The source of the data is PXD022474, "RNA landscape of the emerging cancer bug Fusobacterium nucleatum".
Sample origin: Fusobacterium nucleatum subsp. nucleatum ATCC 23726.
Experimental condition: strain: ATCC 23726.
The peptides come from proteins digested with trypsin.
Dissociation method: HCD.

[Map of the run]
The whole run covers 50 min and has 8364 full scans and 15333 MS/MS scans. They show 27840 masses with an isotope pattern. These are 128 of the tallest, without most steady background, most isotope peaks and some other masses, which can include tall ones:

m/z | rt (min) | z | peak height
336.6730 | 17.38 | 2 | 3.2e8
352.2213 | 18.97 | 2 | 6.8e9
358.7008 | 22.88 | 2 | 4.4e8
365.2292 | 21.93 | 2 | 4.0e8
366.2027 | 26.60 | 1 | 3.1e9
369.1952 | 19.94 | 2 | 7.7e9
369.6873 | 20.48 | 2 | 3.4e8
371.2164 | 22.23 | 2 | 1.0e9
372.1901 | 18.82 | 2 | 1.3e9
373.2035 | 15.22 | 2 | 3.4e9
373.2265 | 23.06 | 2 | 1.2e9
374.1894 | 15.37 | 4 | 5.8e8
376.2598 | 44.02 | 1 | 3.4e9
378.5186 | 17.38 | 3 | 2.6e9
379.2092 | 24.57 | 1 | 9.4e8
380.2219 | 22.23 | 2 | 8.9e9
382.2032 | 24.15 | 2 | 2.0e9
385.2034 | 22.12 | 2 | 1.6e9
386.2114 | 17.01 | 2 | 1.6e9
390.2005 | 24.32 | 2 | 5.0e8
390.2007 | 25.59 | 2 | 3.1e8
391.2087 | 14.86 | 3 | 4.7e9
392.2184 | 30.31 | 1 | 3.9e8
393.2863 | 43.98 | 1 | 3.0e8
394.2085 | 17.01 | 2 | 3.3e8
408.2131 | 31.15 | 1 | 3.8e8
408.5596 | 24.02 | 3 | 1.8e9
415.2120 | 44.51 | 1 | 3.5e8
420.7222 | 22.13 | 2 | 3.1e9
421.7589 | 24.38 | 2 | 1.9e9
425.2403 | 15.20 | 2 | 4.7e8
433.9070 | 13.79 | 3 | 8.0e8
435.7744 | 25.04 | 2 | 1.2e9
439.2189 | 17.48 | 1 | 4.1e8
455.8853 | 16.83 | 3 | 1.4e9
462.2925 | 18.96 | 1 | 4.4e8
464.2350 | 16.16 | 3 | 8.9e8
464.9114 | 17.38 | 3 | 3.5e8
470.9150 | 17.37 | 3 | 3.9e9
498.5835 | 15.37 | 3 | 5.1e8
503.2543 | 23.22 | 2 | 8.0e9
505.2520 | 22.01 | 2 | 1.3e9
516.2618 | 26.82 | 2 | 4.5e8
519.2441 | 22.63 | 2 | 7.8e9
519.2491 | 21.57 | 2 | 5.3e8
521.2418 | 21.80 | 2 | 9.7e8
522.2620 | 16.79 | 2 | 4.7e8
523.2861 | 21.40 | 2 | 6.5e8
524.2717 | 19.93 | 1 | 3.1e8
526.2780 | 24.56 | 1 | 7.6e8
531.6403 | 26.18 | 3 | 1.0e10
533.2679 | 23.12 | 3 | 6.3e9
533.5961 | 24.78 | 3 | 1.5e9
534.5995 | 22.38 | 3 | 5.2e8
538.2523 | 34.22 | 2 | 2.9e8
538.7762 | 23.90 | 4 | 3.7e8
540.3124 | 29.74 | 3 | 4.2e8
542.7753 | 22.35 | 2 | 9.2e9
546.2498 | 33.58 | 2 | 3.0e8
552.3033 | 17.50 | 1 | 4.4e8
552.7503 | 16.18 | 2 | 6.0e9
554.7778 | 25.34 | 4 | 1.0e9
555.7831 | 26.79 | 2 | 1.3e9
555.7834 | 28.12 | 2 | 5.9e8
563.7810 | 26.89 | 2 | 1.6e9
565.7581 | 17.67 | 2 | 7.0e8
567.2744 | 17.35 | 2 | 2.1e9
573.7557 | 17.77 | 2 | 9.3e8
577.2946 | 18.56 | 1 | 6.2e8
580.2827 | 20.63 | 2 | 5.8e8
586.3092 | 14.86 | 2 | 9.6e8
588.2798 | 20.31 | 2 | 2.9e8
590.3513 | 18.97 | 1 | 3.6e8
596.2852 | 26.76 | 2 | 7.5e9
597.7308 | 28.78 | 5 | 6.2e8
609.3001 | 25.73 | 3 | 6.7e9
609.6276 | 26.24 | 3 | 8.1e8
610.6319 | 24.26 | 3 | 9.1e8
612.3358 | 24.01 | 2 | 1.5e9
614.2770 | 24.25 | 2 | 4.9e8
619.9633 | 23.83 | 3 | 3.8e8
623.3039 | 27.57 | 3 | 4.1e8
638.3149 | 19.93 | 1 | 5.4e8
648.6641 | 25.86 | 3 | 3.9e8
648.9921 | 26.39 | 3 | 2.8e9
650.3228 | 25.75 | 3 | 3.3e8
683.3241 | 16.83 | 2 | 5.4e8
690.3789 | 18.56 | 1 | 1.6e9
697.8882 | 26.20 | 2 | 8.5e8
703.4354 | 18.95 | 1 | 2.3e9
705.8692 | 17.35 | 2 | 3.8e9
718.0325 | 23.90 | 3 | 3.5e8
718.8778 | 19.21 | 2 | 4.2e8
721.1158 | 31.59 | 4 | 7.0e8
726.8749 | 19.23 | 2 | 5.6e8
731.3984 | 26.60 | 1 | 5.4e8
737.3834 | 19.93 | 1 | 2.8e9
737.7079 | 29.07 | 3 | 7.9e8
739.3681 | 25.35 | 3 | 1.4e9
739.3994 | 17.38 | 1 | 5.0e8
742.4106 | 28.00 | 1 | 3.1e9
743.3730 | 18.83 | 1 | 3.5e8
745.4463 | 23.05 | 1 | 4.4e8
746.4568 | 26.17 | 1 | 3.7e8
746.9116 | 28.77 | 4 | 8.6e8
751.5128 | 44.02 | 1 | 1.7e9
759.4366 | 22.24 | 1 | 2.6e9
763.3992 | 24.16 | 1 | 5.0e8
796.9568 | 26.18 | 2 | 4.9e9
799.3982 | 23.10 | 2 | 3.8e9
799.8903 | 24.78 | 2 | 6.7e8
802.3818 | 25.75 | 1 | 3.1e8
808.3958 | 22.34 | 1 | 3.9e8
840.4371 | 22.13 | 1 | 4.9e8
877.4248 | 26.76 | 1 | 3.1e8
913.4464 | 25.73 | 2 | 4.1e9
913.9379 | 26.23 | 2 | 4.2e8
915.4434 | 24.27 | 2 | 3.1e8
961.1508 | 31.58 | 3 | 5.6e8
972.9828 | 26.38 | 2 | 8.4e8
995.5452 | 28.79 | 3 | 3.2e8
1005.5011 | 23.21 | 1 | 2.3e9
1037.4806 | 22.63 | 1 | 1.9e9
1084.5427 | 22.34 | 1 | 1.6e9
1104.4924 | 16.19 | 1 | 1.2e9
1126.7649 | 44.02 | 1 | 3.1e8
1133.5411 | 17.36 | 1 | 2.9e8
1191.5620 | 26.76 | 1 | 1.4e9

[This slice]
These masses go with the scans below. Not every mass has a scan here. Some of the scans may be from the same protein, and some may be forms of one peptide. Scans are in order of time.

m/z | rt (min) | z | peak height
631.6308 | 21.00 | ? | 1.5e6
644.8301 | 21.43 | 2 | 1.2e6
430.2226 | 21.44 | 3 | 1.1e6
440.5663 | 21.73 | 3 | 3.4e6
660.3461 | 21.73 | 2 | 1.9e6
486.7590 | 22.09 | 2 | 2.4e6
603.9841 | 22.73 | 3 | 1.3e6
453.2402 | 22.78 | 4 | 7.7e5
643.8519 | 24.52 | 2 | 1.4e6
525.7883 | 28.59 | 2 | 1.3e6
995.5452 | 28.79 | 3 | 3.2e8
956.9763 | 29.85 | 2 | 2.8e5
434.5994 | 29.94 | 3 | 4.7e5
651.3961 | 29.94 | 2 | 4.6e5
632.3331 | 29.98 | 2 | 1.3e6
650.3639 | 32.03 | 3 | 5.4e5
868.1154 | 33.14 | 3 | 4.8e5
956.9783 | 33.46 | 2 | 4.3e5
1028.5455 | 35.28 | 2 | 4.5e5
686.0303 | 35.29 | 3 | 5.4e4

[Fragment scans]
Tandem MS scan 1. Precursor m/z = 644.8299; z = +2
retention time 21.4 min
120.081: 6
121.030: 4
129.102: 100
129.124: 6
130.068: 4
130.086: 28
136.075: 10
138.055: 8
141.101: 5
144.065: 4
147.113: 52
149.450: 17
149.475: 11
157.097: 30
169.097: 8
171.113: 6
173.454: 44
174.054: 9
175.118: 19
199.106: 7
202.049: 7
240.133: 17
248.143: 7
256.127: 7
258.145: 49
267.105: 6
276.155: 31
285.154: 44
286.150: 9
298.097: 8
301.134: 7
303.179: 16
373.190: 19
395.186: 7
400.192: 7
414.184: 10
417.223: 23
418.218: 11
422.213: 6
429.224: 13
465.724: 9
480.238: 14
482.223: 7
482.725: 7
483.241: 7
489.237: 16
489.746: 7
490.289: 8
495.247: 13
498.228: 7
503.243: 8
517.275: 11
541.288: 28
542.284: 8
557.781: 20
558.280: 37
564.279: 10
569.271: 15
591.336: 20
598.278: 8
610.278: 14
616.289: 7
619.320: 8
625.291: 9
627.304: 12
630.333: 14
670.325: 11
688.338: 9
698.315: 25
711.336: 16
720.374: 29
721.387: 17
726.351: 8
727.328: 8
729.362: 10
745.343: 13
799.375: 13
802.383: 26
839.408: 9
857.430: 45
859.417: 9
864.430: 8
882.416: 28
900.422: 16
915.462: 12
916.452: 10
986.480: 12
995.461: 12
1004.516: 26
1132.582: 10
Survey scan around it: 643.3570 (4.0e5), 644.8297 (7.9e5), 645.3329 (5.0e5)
Peptide matches:
1. GVQFHETTIEK (confidence 0.99)
Explained peaks: {"y1": 147.113, "y2": 276.155, "y4": 490.289, "y5": 591.336, "y6": 720.374, "y7": 857.430, "y7(2+)": 429.224, "y8": 1004.516, "y9": 1132.582, "b2": 157.097, "b3": 285.154, "b6": 698.315, "b7": 799.375, "b7(2+)": 400.192, "b8": 900.422, "y1-17": 130.086, "y2-18": 258.145, "y8-18": 986.480, "y9-18(2+)": 557.781, "y9-17(2+)": 558.280, "b8-18": 882.416, "a2": 129.102, "immonium F": 120.081}

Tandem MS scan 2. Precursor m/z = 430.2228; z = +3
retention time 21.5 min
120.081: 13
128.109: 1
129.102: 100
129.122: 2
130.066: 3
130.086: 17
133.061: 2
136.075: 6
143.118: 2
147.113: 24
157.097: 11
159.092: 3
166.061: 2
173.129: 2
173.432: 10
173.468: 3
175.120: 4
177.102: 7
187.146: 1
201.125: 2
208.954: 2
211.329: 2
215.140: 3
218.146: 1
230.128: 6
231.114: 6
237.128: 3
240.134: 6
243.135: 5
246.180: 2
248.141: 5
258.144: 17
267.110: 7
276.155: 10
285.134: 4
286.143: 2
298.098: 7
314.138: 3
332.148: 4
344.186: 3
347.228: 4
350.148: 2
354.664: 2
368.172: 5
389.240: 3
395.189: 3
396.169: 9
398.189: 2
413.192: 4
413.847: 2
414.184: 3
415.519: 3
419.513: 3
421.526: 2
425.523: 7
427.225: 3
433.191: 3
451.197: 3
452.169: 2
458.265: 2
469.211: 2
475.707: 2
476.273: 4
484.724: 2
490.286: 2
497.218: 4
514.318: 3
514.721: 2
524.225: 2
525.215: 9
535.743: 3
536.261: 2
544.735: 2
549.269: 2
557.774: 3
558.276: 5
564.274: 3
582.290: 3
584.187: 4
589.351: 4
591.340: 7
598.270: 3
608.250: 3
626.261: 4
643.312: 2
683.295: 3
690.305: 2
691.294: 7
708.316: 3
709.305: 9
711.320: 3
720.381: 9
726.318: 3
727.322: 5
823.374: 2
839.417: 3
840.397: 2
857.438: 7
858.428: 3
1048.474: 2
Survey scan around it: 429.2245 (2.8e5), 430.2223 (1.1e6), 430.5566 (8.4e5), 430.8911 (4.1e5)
Same neutral mass as scan 1, in a different charge state and at about the same time. Shared peaks include scan 1's b2, y1, y2, y4, y5, y6 and y7.
Peptide matches:
1. GVQFHETTIEK (confidence 0.99)
Explained peaks: {"y1": 147.113, "y2": 276.155, "y3": 389.240, "y4": 490.286, "y5": 591.340, "y6": 720.381, "y7": 857.438, "b2": 157.097, "y1-17": 130.086, "y2-18": 258.144, "y2-17(2+)": 130.066, "y9-17(2+)": 558.276, "a2": 129.102, "int. TI-28": 187.146, "int. TI": 215.140, "int. IE": 243.135, "int. HE": 267.110, "int. FH": 285.134, "int. ETT": 332.148, "int. QFH": 413.192, "immonium F": 120.081}

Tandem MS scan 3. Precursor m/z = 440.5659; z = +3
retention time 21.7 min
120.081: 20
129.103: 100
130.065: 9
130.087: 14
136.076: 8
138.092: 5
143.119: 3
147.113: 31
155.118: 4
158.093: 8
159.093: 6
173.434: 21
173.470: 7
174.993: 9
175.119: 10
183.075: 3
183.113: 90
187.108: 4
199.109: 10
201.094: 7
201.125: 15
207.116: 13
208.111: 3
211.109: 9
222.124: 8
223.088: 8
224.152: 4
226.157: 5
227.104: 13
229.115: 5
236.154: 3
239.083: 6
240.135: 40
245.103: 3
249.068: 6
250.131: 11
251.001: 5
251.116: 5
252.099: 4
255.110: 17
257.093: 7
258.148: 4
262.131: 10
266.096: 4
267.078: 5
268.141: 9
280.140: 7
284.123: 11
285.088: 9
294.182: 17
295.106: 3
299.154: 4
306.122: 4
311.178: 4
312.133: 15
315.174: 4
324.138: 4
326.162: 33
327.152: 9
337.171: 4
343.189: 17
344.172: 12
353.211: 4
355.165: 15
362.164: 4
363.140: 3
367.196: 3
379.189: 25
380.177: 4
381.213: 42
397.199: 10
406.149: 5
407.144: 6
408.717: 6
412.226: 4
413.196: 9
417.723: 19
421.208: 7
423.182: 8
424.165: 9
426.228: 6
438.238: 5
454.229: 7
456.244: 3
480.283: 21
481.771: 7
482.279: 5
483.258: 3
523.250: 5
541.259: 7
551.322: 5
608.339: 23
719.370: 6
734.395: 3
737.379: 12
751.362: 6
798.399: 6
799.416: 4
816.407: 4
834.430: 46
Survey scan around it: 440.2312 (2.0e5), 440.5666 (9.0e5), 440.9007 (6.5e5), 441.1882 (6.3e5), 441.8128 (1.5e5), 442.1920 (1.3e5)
Peptide matches:
1. EVEKPEGAVSFK (confidence 0.99)
Explained peaks: {"y1": 147.113, "y2": 294.182, "y3": 381.213, "y4": 480.283, "y5": 551.322, "y6": 608.339, "y7": 737.379, "y8": 834.430, "y8(2+)": 417.723, "y9(2+)": 481.771, "b2": 229.115, "y1-18": 129.103, "y1-17": 130.087, "y7-18": 719.370, "y8-18(2+)": 408.717, "b2-18": 211.109, "b7-18": 751.362, "a2": 201.125, "int. AVS-18": 240.135, "int. AVS": 258.148, "int. PEG": 284.123, "int. PEGA": 355.165, "int. PEGAV": 454.229, "int. PEGAVS": 541.259, "immonium F": 120.081}

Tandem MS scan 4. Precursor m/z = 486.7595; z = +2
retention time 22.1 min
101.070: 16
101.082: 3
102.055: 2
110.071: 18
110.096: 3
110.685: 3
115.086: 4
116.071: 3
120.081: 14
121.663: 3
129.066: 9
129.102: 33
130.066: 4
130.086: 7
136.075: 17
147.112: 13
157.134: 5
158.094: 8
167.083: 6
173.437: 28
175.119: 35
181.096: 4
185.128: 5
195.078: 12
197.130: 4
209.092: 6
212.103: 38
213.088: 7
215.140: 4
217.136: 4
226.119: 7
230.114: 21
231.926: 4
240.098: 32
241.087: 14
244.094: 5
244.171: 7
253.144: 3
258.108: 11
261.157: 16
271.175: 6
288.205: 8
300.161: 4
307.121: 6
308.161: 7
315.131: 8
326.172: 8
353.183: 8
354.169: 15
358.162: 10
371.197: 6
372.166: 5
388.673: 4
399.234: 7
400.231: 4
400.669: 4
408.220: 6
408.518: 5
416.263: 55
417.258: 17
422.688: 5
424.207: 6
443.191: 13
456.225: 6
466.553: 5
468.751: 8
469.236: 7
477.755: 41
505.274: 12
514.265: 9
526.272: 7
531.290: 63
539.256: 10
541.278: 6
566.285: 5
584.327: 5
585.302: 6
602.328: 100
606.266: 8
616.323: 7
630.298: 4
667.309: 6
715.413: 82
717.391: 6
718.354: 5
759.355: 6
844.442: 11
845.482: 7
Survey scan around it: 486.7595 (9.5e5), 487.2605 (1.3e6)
Peptide matches:
1. QELADQIR (confidence 0.99)
Explained peaks: {"y1": 175.119, "y2": 288.205, "y3": 416.263, "y4": 531.290, "y5": 602.328, "y6": 715.413, "b2": 258.108, "b3": 371.197, "y1-17": 158.094, "y2-17": 271.175, "y3-17": 399.234, "y4-17": 514.265, "y5-17": 585.302, "b2-18": 240.098, "b2-17": 241.087, "b3-18": 353.183, "b3-17": 354.169, "b6-18": 667.309, "a1": 101.070, "a2": 230.114, "parent-18(2+)": 477.755, "int. LA-28": 157.134, "int. LA": 185.128, "int. DQ": 244.094, "int. ADQ": 315.131, "immonium E": 102.055}

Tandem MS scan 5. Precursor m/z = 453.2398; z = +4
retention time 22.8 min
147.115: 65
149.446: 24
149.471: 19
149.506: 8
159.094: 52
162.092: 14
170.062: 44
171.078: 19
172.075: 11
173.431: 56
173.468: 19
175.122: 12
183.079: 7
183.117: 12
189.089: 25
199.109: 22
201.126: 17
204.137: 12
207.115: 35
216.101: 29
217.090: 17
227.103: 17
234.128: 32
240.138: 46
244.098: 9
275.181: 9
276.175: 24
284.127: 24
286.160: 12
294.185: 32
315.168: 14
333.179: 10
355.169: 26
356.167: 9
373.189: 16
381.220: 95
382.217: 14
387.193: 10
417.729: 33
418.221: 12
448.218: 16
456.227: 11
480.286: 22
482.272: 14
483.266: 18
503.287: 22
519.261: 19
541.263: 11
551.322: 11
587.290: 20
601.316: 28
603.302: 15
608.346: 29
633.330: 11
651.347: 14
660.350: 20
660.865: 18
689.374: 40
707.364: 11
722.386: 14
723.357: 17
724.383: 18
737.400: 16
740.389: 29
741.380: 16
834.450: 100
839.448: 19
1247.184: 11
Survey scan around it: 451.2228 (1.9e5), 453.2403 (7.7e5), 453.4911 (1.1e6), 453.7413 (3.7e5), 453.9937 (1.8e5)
Relative to scan 3, this peptide measures about 490.25 Da heavier. Shared peaks include scan 3's y1, y2, y3, y4, y5, y6 and y8(2+).
Peptide matches:
1. TNFKEVEKPEGAVSFK (confidence 0.99)
Explained peaks: {"y1": 147.115, "y2": 294.185, "y3": 381.220, "y4": 480.286, "y5": 551.322, "y6": 608.346, "y7": 737.400, "y8": 834.450, "y8(2+)": 417.729, "y12(2+)": 660.350, "y13(2+)": 724.383, "y13(3+)": 483.266, "b2": 216.101, "y2-18": 276.175, "y12-18(2+)": 651.347, "int. PEG": 284.127, "int. GAVS": 315.168, "int. NFKE": 519.261}

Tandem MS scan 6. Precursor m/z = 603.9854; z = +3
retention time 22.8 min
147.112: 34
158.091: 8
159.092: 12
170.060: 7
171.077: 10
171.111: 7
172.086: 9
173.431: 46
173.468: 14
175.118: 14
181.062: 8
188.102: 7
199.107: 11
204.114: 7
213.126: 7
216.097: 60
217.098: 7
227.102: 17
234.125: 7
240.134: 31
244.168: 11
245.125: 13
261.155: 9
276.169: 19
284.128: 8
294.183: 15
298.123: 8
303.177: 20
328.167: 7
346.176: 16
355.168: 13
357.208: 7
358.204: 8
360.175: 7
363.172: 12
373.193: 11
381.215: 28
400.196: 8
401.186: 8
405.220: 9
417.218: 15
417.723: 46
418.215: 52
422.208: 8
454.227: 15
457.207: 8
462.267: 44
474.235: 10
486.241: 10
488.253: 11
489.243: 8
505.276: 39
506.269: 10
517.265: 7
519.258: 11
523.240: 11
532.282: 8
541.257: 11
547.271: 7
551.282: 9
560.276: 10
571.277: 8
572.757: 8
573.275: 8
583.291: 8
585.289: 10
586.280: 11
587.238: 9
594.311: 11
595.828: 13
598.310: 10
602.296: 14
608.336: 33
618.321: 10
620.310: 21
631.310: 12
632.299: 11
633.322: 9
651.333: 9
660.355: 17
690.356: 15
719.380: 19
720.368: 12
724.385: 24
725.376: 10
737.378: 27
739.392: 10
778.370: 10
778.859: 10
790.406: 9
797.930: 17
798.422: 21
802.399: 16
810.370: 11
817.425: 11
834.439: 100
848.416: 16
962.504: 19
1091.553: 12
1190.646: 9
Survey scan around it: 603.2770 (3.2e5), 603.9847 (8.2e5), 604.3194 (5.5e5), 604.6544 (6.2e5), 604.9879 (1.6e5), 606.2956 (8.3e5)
Same neutral mass as scan 5, at another charge and at about the same time. Recurring here: that scan's y1, y2, y3, y6, y8, y8(2+), y12(2+) and y13(2+).
Peptide matches:
1. TNFKEVEKPEGAVSFK (confidence 0.99)
Explained peaks: {"y1": 147.112, "y2": 294.183, "y3": 381.215, "y6": 608.336, "y7": 737.378, "y8": 834.439, "y8(2+)": 417.723, "y10": 1091.553, "y11": 1190.646, "y11(2+)": 595.828, "y12(2+)": 660.355, "y13(2+)": 724.385, "y14(2+)": 797.930, "b2": 216.097, "b3": 363.172, "b5": 620.310, "b6": 719.380, "b7": 848.416, "y2-18": 276.169, "y4-18": 462.267, "y7-17": 720.368, "y8-17": 817.425, "y12-18(2+)": 651.333, "b4-17": 474.235, "b5-18": 602.296, "a2": 188.102, "parent-17(3+)": 598.310, "int. PE-28": 199.107, "int. PE": 227.102, "int. NFKE": 519.258}

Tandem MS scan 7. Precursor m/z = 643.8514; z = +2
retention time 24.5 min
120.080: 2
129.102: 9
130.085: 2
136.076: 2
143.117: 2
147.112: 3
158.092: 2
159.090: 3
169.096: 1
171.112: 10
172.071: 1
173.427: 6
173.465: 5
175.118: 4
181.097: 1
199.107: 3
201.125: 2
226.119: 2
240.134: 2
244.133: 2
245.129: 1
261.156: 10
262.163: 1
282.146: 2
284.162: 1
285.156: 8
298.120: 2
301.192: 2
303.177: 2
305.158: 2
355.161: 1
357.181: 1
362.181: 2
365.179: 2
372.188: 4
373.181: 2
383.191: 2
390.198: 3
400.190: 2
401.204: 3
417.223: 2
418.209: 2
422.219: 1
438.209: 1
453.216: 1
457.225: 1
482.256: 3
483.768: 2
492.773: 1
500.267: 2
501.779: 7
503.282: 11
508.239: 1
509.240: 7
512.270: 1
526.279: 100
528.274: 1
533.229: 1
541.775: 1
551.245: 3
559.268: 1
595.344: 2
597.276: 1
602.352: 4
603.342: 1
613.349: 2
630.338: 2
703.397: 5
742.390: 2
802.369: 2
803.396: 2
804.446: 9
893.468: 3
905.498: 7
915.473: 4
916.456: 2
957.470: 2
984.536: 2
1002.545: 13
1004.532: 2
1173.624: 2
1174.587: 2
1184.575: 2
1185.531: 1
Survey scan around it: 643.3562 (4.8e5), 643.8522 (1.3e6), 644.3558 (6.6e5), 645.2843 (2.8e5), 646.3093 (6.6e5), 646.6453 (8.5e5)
Peptide matches:
1. LGNPTTTVLENK (confidence 0.99)
Explained peaks: {"y1": 147.112, "y2": 261.156, "y3": 390.198, "y4": 503.282, "y5": 602.352, "y6": 703.397, "y7": 804.446, "y8": 905.498, "y9": 1002.545, "y9(2+)": 501.779, "y11": 1173.624, "b2": 171.112, "b3": 285.156, "y1-18": 129.102, "y1-17": 130.085, "y2-17": 244.133, "y3-18": 372.188, "y9-18": 984.536, "y9-18(2+)": 492.773, "b4-17": 365.179, "a2": 143.117, "int. PTTT": 401.204}

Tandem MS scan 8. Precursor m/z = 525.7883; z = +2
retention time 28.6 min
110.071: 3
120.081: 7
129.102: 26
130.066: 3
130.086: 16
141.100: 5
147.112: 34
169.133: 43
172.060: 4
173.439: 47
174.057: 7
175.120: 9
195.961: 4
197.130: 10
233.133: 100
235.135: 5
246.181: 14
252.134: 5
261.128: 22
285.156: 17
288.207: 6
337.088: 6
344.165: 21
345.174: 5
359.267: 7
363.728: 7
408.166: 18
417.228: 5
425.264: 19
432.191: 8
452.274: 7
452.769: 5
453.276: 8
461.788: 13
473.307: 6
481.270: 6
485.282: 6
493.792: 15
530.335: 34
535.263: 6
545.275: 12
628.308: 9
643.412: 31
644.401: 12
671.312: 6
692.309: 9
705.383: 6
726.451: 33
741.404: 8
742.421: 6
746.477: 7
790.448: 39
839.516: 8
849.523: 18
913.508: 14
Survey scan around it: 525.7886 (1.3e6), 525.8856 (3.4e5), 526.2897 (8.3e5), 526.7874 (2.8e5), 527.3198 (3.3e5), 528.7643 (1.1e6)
Peptide matches:
1. M[Oxidation]IM[Oxidation]IGNLVK (confidence 0.99)
Explained peaks: {"y1": 147.112, "y2": 246.181, "y3": 359.267, "y4": 473.307, "y5": 530.335, "y6": 643.412, "y7": 790.448, "y8(2+)": 452.274, "b2": 261.128, "b3": 408.166, "b6": 692.309, "y1-18": 129.102, "y1-17": 130.086, "y7-64": 726.451, "b2-64": 197.130, "b3-64": 344.165, "b6-64": 628.308, "a2": 233.133, "parent-64(2+)": 493.792, "int. IGN": 285.156, "int. M[Oxidation]IGN": 432.191}

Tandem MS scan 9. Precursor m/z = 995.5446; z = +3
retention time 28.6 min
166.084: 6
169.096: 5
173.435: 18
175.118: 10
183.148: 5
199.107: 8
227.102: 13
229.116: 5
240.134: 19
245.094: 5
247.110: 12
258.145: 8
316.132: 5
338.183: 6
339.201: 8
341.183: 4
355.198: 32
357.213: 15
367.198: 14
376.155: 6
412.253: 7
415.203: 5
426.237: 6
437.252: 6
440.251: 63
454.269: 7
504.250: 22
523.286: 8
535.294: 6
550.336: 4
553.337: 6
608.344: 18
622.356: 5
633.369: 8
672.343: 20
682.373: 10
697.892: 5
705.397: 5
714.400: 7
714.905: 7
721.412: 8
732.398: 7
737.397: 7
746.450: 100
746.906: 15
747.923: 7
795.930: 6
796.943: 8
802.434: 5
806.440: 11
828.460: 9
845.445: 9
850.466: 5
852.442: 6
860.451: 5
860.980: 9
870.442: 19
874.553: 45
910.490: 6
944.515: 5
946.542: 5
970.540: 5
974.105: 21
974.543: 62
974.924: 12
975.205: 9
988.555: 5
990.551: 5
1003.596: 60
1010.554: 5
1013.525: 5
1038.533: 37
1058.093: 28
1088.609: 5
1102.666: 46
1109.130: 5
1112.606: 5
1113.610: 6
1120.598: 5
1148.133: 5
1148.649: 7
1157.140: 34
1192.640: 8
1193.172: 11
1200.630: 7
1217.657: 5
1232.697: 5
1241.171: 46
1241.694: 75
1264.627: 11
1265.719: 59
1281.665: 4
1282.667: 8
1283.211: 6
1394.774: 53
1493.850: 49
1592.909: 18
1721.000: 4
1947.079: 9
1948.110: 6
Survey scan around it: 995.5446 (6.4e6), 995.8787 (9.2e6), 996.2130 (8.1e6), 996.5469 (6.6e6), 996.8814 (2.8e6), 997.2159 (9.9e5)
Peptide matches: no reliable match

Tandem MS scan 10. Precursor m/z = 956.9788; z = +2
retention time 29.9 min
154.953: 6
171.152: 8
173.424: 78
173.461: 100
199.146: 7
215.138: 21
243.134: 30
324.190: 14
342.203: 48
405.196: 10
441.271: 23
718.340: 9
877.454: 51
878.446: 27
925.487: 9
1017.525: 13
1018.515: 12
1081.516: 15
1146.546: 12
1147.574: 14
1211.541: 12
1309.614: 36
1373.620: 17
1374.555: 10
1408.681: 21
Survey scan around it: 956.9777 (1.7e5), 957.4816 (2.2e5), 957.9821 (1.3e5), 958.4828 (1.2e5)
Peptide matches:
1. EIVVVYEGM[Oxidation]PSYGGLAGR (confidence 0.45)
2. ELVVVYEGM[Oxidation]PSYGGLAGR (confidence 0.45)
These differ only by I and L, which have the same mass.
Explained peaks (top candidate): {"y9": 877.454, "y11": 1081.516, "y13": 1373.620, "b2": 243.134, "b3": 342.203, "b4": 441.271, "y13-64": 1309.614, "y14-64": 1408.681, "b3-18": 324.190, "a2": 215.138}

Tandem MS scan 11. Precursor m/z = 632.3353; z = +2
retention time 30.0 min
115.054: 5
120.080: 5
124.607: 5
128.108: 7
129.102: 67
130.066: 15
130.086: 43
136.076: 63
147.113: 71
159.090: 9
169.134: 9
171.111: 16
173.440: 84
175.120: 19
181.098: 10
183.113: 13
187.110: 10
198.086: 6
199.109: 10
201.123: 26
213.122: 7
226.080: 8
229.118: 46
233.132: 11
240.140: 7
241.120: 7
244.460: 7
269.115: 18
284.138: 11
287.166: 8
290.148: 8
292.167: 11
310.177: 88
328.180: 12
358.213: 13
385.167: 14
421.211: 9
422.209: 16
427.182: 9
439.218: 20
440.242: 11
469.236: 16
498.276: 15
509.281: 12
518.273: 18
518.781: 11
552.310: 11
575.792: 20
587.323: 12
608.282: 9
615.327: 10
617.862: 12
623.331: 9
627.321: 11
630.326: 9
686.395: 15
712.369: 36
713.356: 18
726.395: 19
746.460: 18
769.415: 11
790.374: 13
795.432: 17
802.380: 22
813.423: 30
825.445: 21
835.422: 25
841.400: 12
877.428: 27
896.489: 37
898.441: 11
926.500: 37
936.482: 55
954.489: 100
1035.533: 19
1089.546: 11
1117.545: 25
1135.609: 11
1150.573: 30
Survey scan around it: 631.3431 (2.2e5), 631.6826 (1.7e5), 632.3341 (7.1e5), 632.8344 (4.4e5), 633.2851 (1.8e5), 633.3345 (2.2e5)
Peptide matches:
1. [Delta:H(2)C(2)]-VNAGTDKEIYK (confidence 0.90)
Explained peaks: {"y1": 147.113, "y2": 310.177, "y4": 552.310, "y6": 795.432, "y7": 896.489, "b5": 469.236, "b7": 712.369, "b8": 841.400, "b8(2+)": 421.211, "b9": 954.489, "b10": 1117.545, "y1-18": 129.102, "y1-17": 130.086, "y2-18": 292.167, "b9-18": 936.482, "a9": 926.500, "parent-18(2+)": 623.331, "immonium Y": 136.076}

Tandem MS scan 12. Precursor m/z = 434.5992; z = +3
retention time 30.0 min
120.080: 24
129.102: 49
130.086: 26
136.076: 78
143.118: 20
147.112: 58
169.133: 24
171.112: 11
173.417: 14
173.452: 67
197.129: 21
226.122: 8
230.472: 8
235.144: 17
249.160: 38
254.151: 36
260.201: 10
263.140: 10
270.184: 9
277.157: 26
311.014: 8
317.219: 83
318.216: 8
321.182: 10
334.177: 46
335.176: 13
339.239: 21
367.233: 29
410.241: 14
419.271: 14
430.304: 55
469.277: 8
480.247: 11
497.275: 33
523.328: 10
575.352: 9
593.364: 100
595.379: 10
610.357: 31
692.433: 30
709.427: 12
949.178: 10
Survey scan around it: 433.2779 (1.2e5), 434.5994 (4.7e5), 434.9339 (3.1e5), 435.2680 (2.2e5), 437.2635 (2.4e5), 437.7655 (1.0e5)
Peptide matches:
1. DKPVGLVYIGIK (confidence 0.99)
Explained peaks: {"y1": 147.112, "y2": 260.201, "y3": 317.219, "y4": 430.304, "y5": 593.364, "y6": 692.433, "b5": 497.275, "b6": 610.357, "b7": 709.427, "y1-18": 129.102, "y1-17": 130.086, "b2-18": 226.122, "b5-17": 480.247, "a5": 469.277, "int. GL-28": 143.118, "int. PV-28": 169.133, "int. GL": 171.112, "int. PV": 197.129, "int. VY-28": 235.144, "int. YI-28": 249.160, "int. PVG": 254.151, "int. VY": 263.140, "int. VGL": 270.184, "int. YI": 277.157, "int. YIG": 334.177, "int. PVGL": 367.233, "immonium Y": 136.076}

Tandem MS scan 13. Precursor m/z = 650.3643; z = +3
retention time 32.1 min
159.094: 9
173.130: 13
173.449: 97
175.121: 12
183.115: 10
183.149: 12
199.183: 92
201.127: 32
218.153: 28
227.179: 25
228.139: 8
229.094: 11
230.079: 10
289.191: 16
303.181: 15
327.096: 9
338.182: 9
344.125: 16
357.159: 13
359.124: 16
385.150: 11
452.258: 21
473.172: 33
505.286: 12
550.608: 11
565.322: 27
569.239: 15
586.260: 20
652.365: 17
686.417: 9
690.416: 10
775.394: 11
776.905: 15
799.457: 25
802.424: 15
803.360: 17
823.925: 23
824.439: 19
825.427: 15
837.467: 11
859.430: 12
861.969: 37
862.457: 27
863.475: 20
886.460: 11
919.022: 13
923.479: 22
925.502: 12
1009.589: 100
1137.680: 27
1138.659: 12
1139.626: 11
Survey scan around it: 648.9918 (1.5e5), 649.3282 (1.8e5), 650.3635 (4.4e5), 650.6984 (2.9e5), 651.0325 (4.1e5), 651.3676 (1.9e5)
Peptide matches:
1. ILNNDEIKPIFSIYAAK (confidence 0.90)
Explained peaks: {"y2": 218.153, "y3": 289.191, "y4": 452.258, "y6": 652.365, "y7": 799.457, "y9": 1009.589, "y10": 1137.680, "y12(2+)": 690.416, "y15(2+)": 861.969, "b2": 227.179, "y2-17": 201.127, "a2": 199.183, "int. NND": 344.125, "int. NDE": 359.124, "int. NNDE": 473.172}

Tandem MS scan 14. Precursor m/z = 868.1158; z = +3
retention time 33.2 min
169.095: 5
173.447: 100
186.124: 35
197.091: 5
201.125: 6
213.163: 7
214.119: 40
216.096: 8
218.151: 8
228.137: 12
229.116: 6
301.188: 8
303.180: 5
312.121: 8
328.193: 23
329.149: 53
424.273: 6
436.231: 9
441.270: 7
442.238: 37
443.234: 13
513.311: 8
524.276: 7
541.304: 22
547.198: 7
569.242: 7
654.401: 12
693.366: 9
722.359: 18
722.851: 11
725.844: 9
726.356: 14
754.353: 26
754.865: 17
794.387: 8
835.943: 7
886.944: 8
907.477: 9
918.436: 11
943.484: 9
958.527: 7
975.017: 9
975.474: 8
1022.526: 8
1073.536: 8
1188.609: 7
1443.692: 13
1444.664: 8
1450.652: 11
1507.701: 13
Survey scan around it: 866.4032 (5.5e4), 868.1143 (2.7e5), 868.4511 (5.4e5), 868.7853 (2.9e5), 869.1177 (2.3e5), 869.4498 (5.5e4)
Peptide matches:
1. NVDLVILTGGLGPTDDDITKEAM[Oxidation]AK (confidence 0.99)
Explained peaks: {"y2": 218.151, "y4": 436.231, "y6": 693.366, "y8": 907.477, "y9": 1022.526, "y13": 1450.652, "y13(2+)": 725.844, "y14": 1507.701, "y14(2+)": 754.353, "y18(2+)": 918.436, "b2": 214.119, "b3": 329.149, "b4": 442.238, "b5": 541.304, "y2-17": 201.125, "y3-64": 301.188, "y9-64": 958.527, "y14-64(2+)": 722.359, "b2-17": 197.091, "b3-17": 312.121, "b5-17": 524.276, "a2": 186.124, "int. LV": 213.163, "int. GGL": 228.137, "int. DLVI": 441.270}

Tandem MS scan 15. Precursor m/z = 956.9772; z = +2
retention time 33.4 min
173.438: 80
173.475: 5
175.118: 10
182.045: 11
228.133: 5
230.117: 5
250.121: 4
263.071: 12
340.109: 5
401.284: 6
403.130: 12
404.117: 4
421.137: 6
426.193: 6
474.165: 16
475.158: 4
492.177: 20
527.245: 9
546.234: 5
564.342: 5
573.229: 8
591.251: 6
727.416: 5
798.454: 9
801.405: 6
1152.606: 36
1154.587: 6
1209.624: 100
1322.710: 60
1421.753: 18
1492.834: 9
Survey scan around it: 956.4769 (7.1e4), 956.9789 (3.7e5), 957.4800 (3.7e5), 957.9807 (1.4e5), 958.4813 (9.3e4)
Peptide matches:
1. DM[Oxidation]TGAVLGPQEAYYIIR (confidence 0.99)
Explained peaks: {"y1": 175.118, "y3": 401.284, "y4": 564.342, "y5": 727.416, "y6": 798.454, "y9": 1152.606, "y10": 1209.624, "y11": 1322.710, "y12": 1421.753, "y13": 1492.834, "b2": 263.071, "b4": 421.137, "b5": 492.177, "b6": 591.251, "b4-18": 403.130, "b5-18": 474.165, "b6-64": 527.245, "b6-18": 573.229, "int. GAV": 228.133}

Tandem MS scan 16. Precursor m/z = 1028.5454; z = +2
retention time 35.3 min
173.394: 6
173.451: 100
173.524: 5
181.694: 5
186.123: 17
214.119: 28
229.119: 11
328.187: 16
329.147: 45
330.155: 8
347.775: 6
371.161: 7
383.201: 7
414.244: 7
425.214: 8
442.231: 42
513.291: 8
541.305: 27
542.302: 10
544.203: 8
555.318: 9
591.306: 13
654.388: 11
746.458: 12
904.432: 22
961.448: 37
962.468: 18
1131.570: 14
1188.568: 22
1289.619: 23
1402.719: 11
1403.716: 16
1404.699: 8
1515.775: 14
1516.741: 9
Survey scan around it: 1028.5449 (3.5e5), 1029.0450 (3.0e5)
Compared with scan 14, the neutral mass is about 546.25 Da lighter. Recurring here: scan 14's b2, b3, b4 and b5. Shifted by that mass: scan 14's y14 to 961.448 (y9 here).
Peptide matches:
1. NVDLVILTGGLGPTDDDITK (confidence 0.99)
Explained peaks: {"y5": 591.306, "y8": 904.432, "y9": 961.448, "y11": 1131.570, "y12": 1188.568, "y13": 1289.619, "y14": 1402.719, "y15": 1515.775, "b2": 214.119, "b3": 329.147, "b4": 442.231, "b5": 541.305, "b6": 654.388, "a2": 186.123, "int. DL": 229.119, "int. VDL": 328.187, "y14+i": 1403.716}

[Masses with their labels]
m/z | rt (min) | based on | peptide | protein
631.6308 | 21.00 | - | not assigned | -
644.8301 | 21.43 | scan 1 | GVQFHETTIEK | yqeH
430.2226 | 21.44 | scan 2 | GVQFHETTIEK | yqeH
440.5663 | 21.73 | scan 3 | EVEKPEGAVSFK | FN1929
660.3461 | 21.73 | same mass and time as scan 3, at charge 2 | EVEKPEGAVSFK | FN1929
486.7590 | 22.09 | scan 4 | QELADQIR | FN1419
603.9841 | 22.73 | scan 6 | TNFKEVEKPEGAVSFK | FN1929
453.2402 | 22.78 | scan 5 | TNFKEVEKPEGAVSFK | FN1929
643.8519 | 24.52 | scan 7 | LGNPTTTVLENK | FN1419
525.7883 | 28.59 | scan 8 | M[Oxidation]IM[Oxidation]IGNLVK | yqeH
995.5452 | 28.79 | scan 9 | not assigned | -
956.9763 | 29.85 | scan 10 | EIVVVYEGM[Oxidation]PSYGGLAGR (I or L uncertain) | tpl
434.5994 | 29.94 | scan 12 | DKPVGLVYIGIK | FN1929
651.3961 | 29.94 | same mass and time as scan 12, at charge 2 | DKPVGLVYIGIK | FN1929
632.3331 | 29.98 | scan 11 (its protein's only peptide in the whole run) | [Delta:H(2)C(2)]-VNAGTDKEIYK | Phage tail protein I (A0A323TXY7) (rests on one peptide)
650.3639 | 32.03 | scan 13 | ILNNDEIKPIFSIYAAK | yqeH
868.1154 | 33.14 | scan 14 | NVDLVILTGGLGPTDDDITKEAM[Oxidation]AK | FN1929
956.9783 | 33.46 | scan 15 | DM[Oxidation]TGAVLGPQEAYYIIR | FN1419
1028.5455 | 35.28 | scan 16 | NVDLVILTGGLGPTDDDITK | FN1929
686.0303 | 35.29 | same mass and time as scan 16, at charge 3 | NVDLVILTGGLGPTDDDITK | FN1929

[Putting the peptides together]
- Scans 1, 2, 8 and 13: 3 peptides of Ribosome biogenesis GTPase YqeH (yqeH, D5RCM8). These scans cover residues 251-259 and 262-289 of its 366 residues.
- Scans 3, 5, 6, 12, 14 and 16: 5 peptides of CinA-like protein (FN1929, Q8RHR9). These scans cover residues 59-83, 112-127 and 351-362 of its 402 residues.
- Scans 4, 7 and 15: 3 peptides of L-methionine gamma-lyase (FN1419, Q8RDT4). These scans cover residues 59-70, 226-233 and 239-255 of its 395 residues.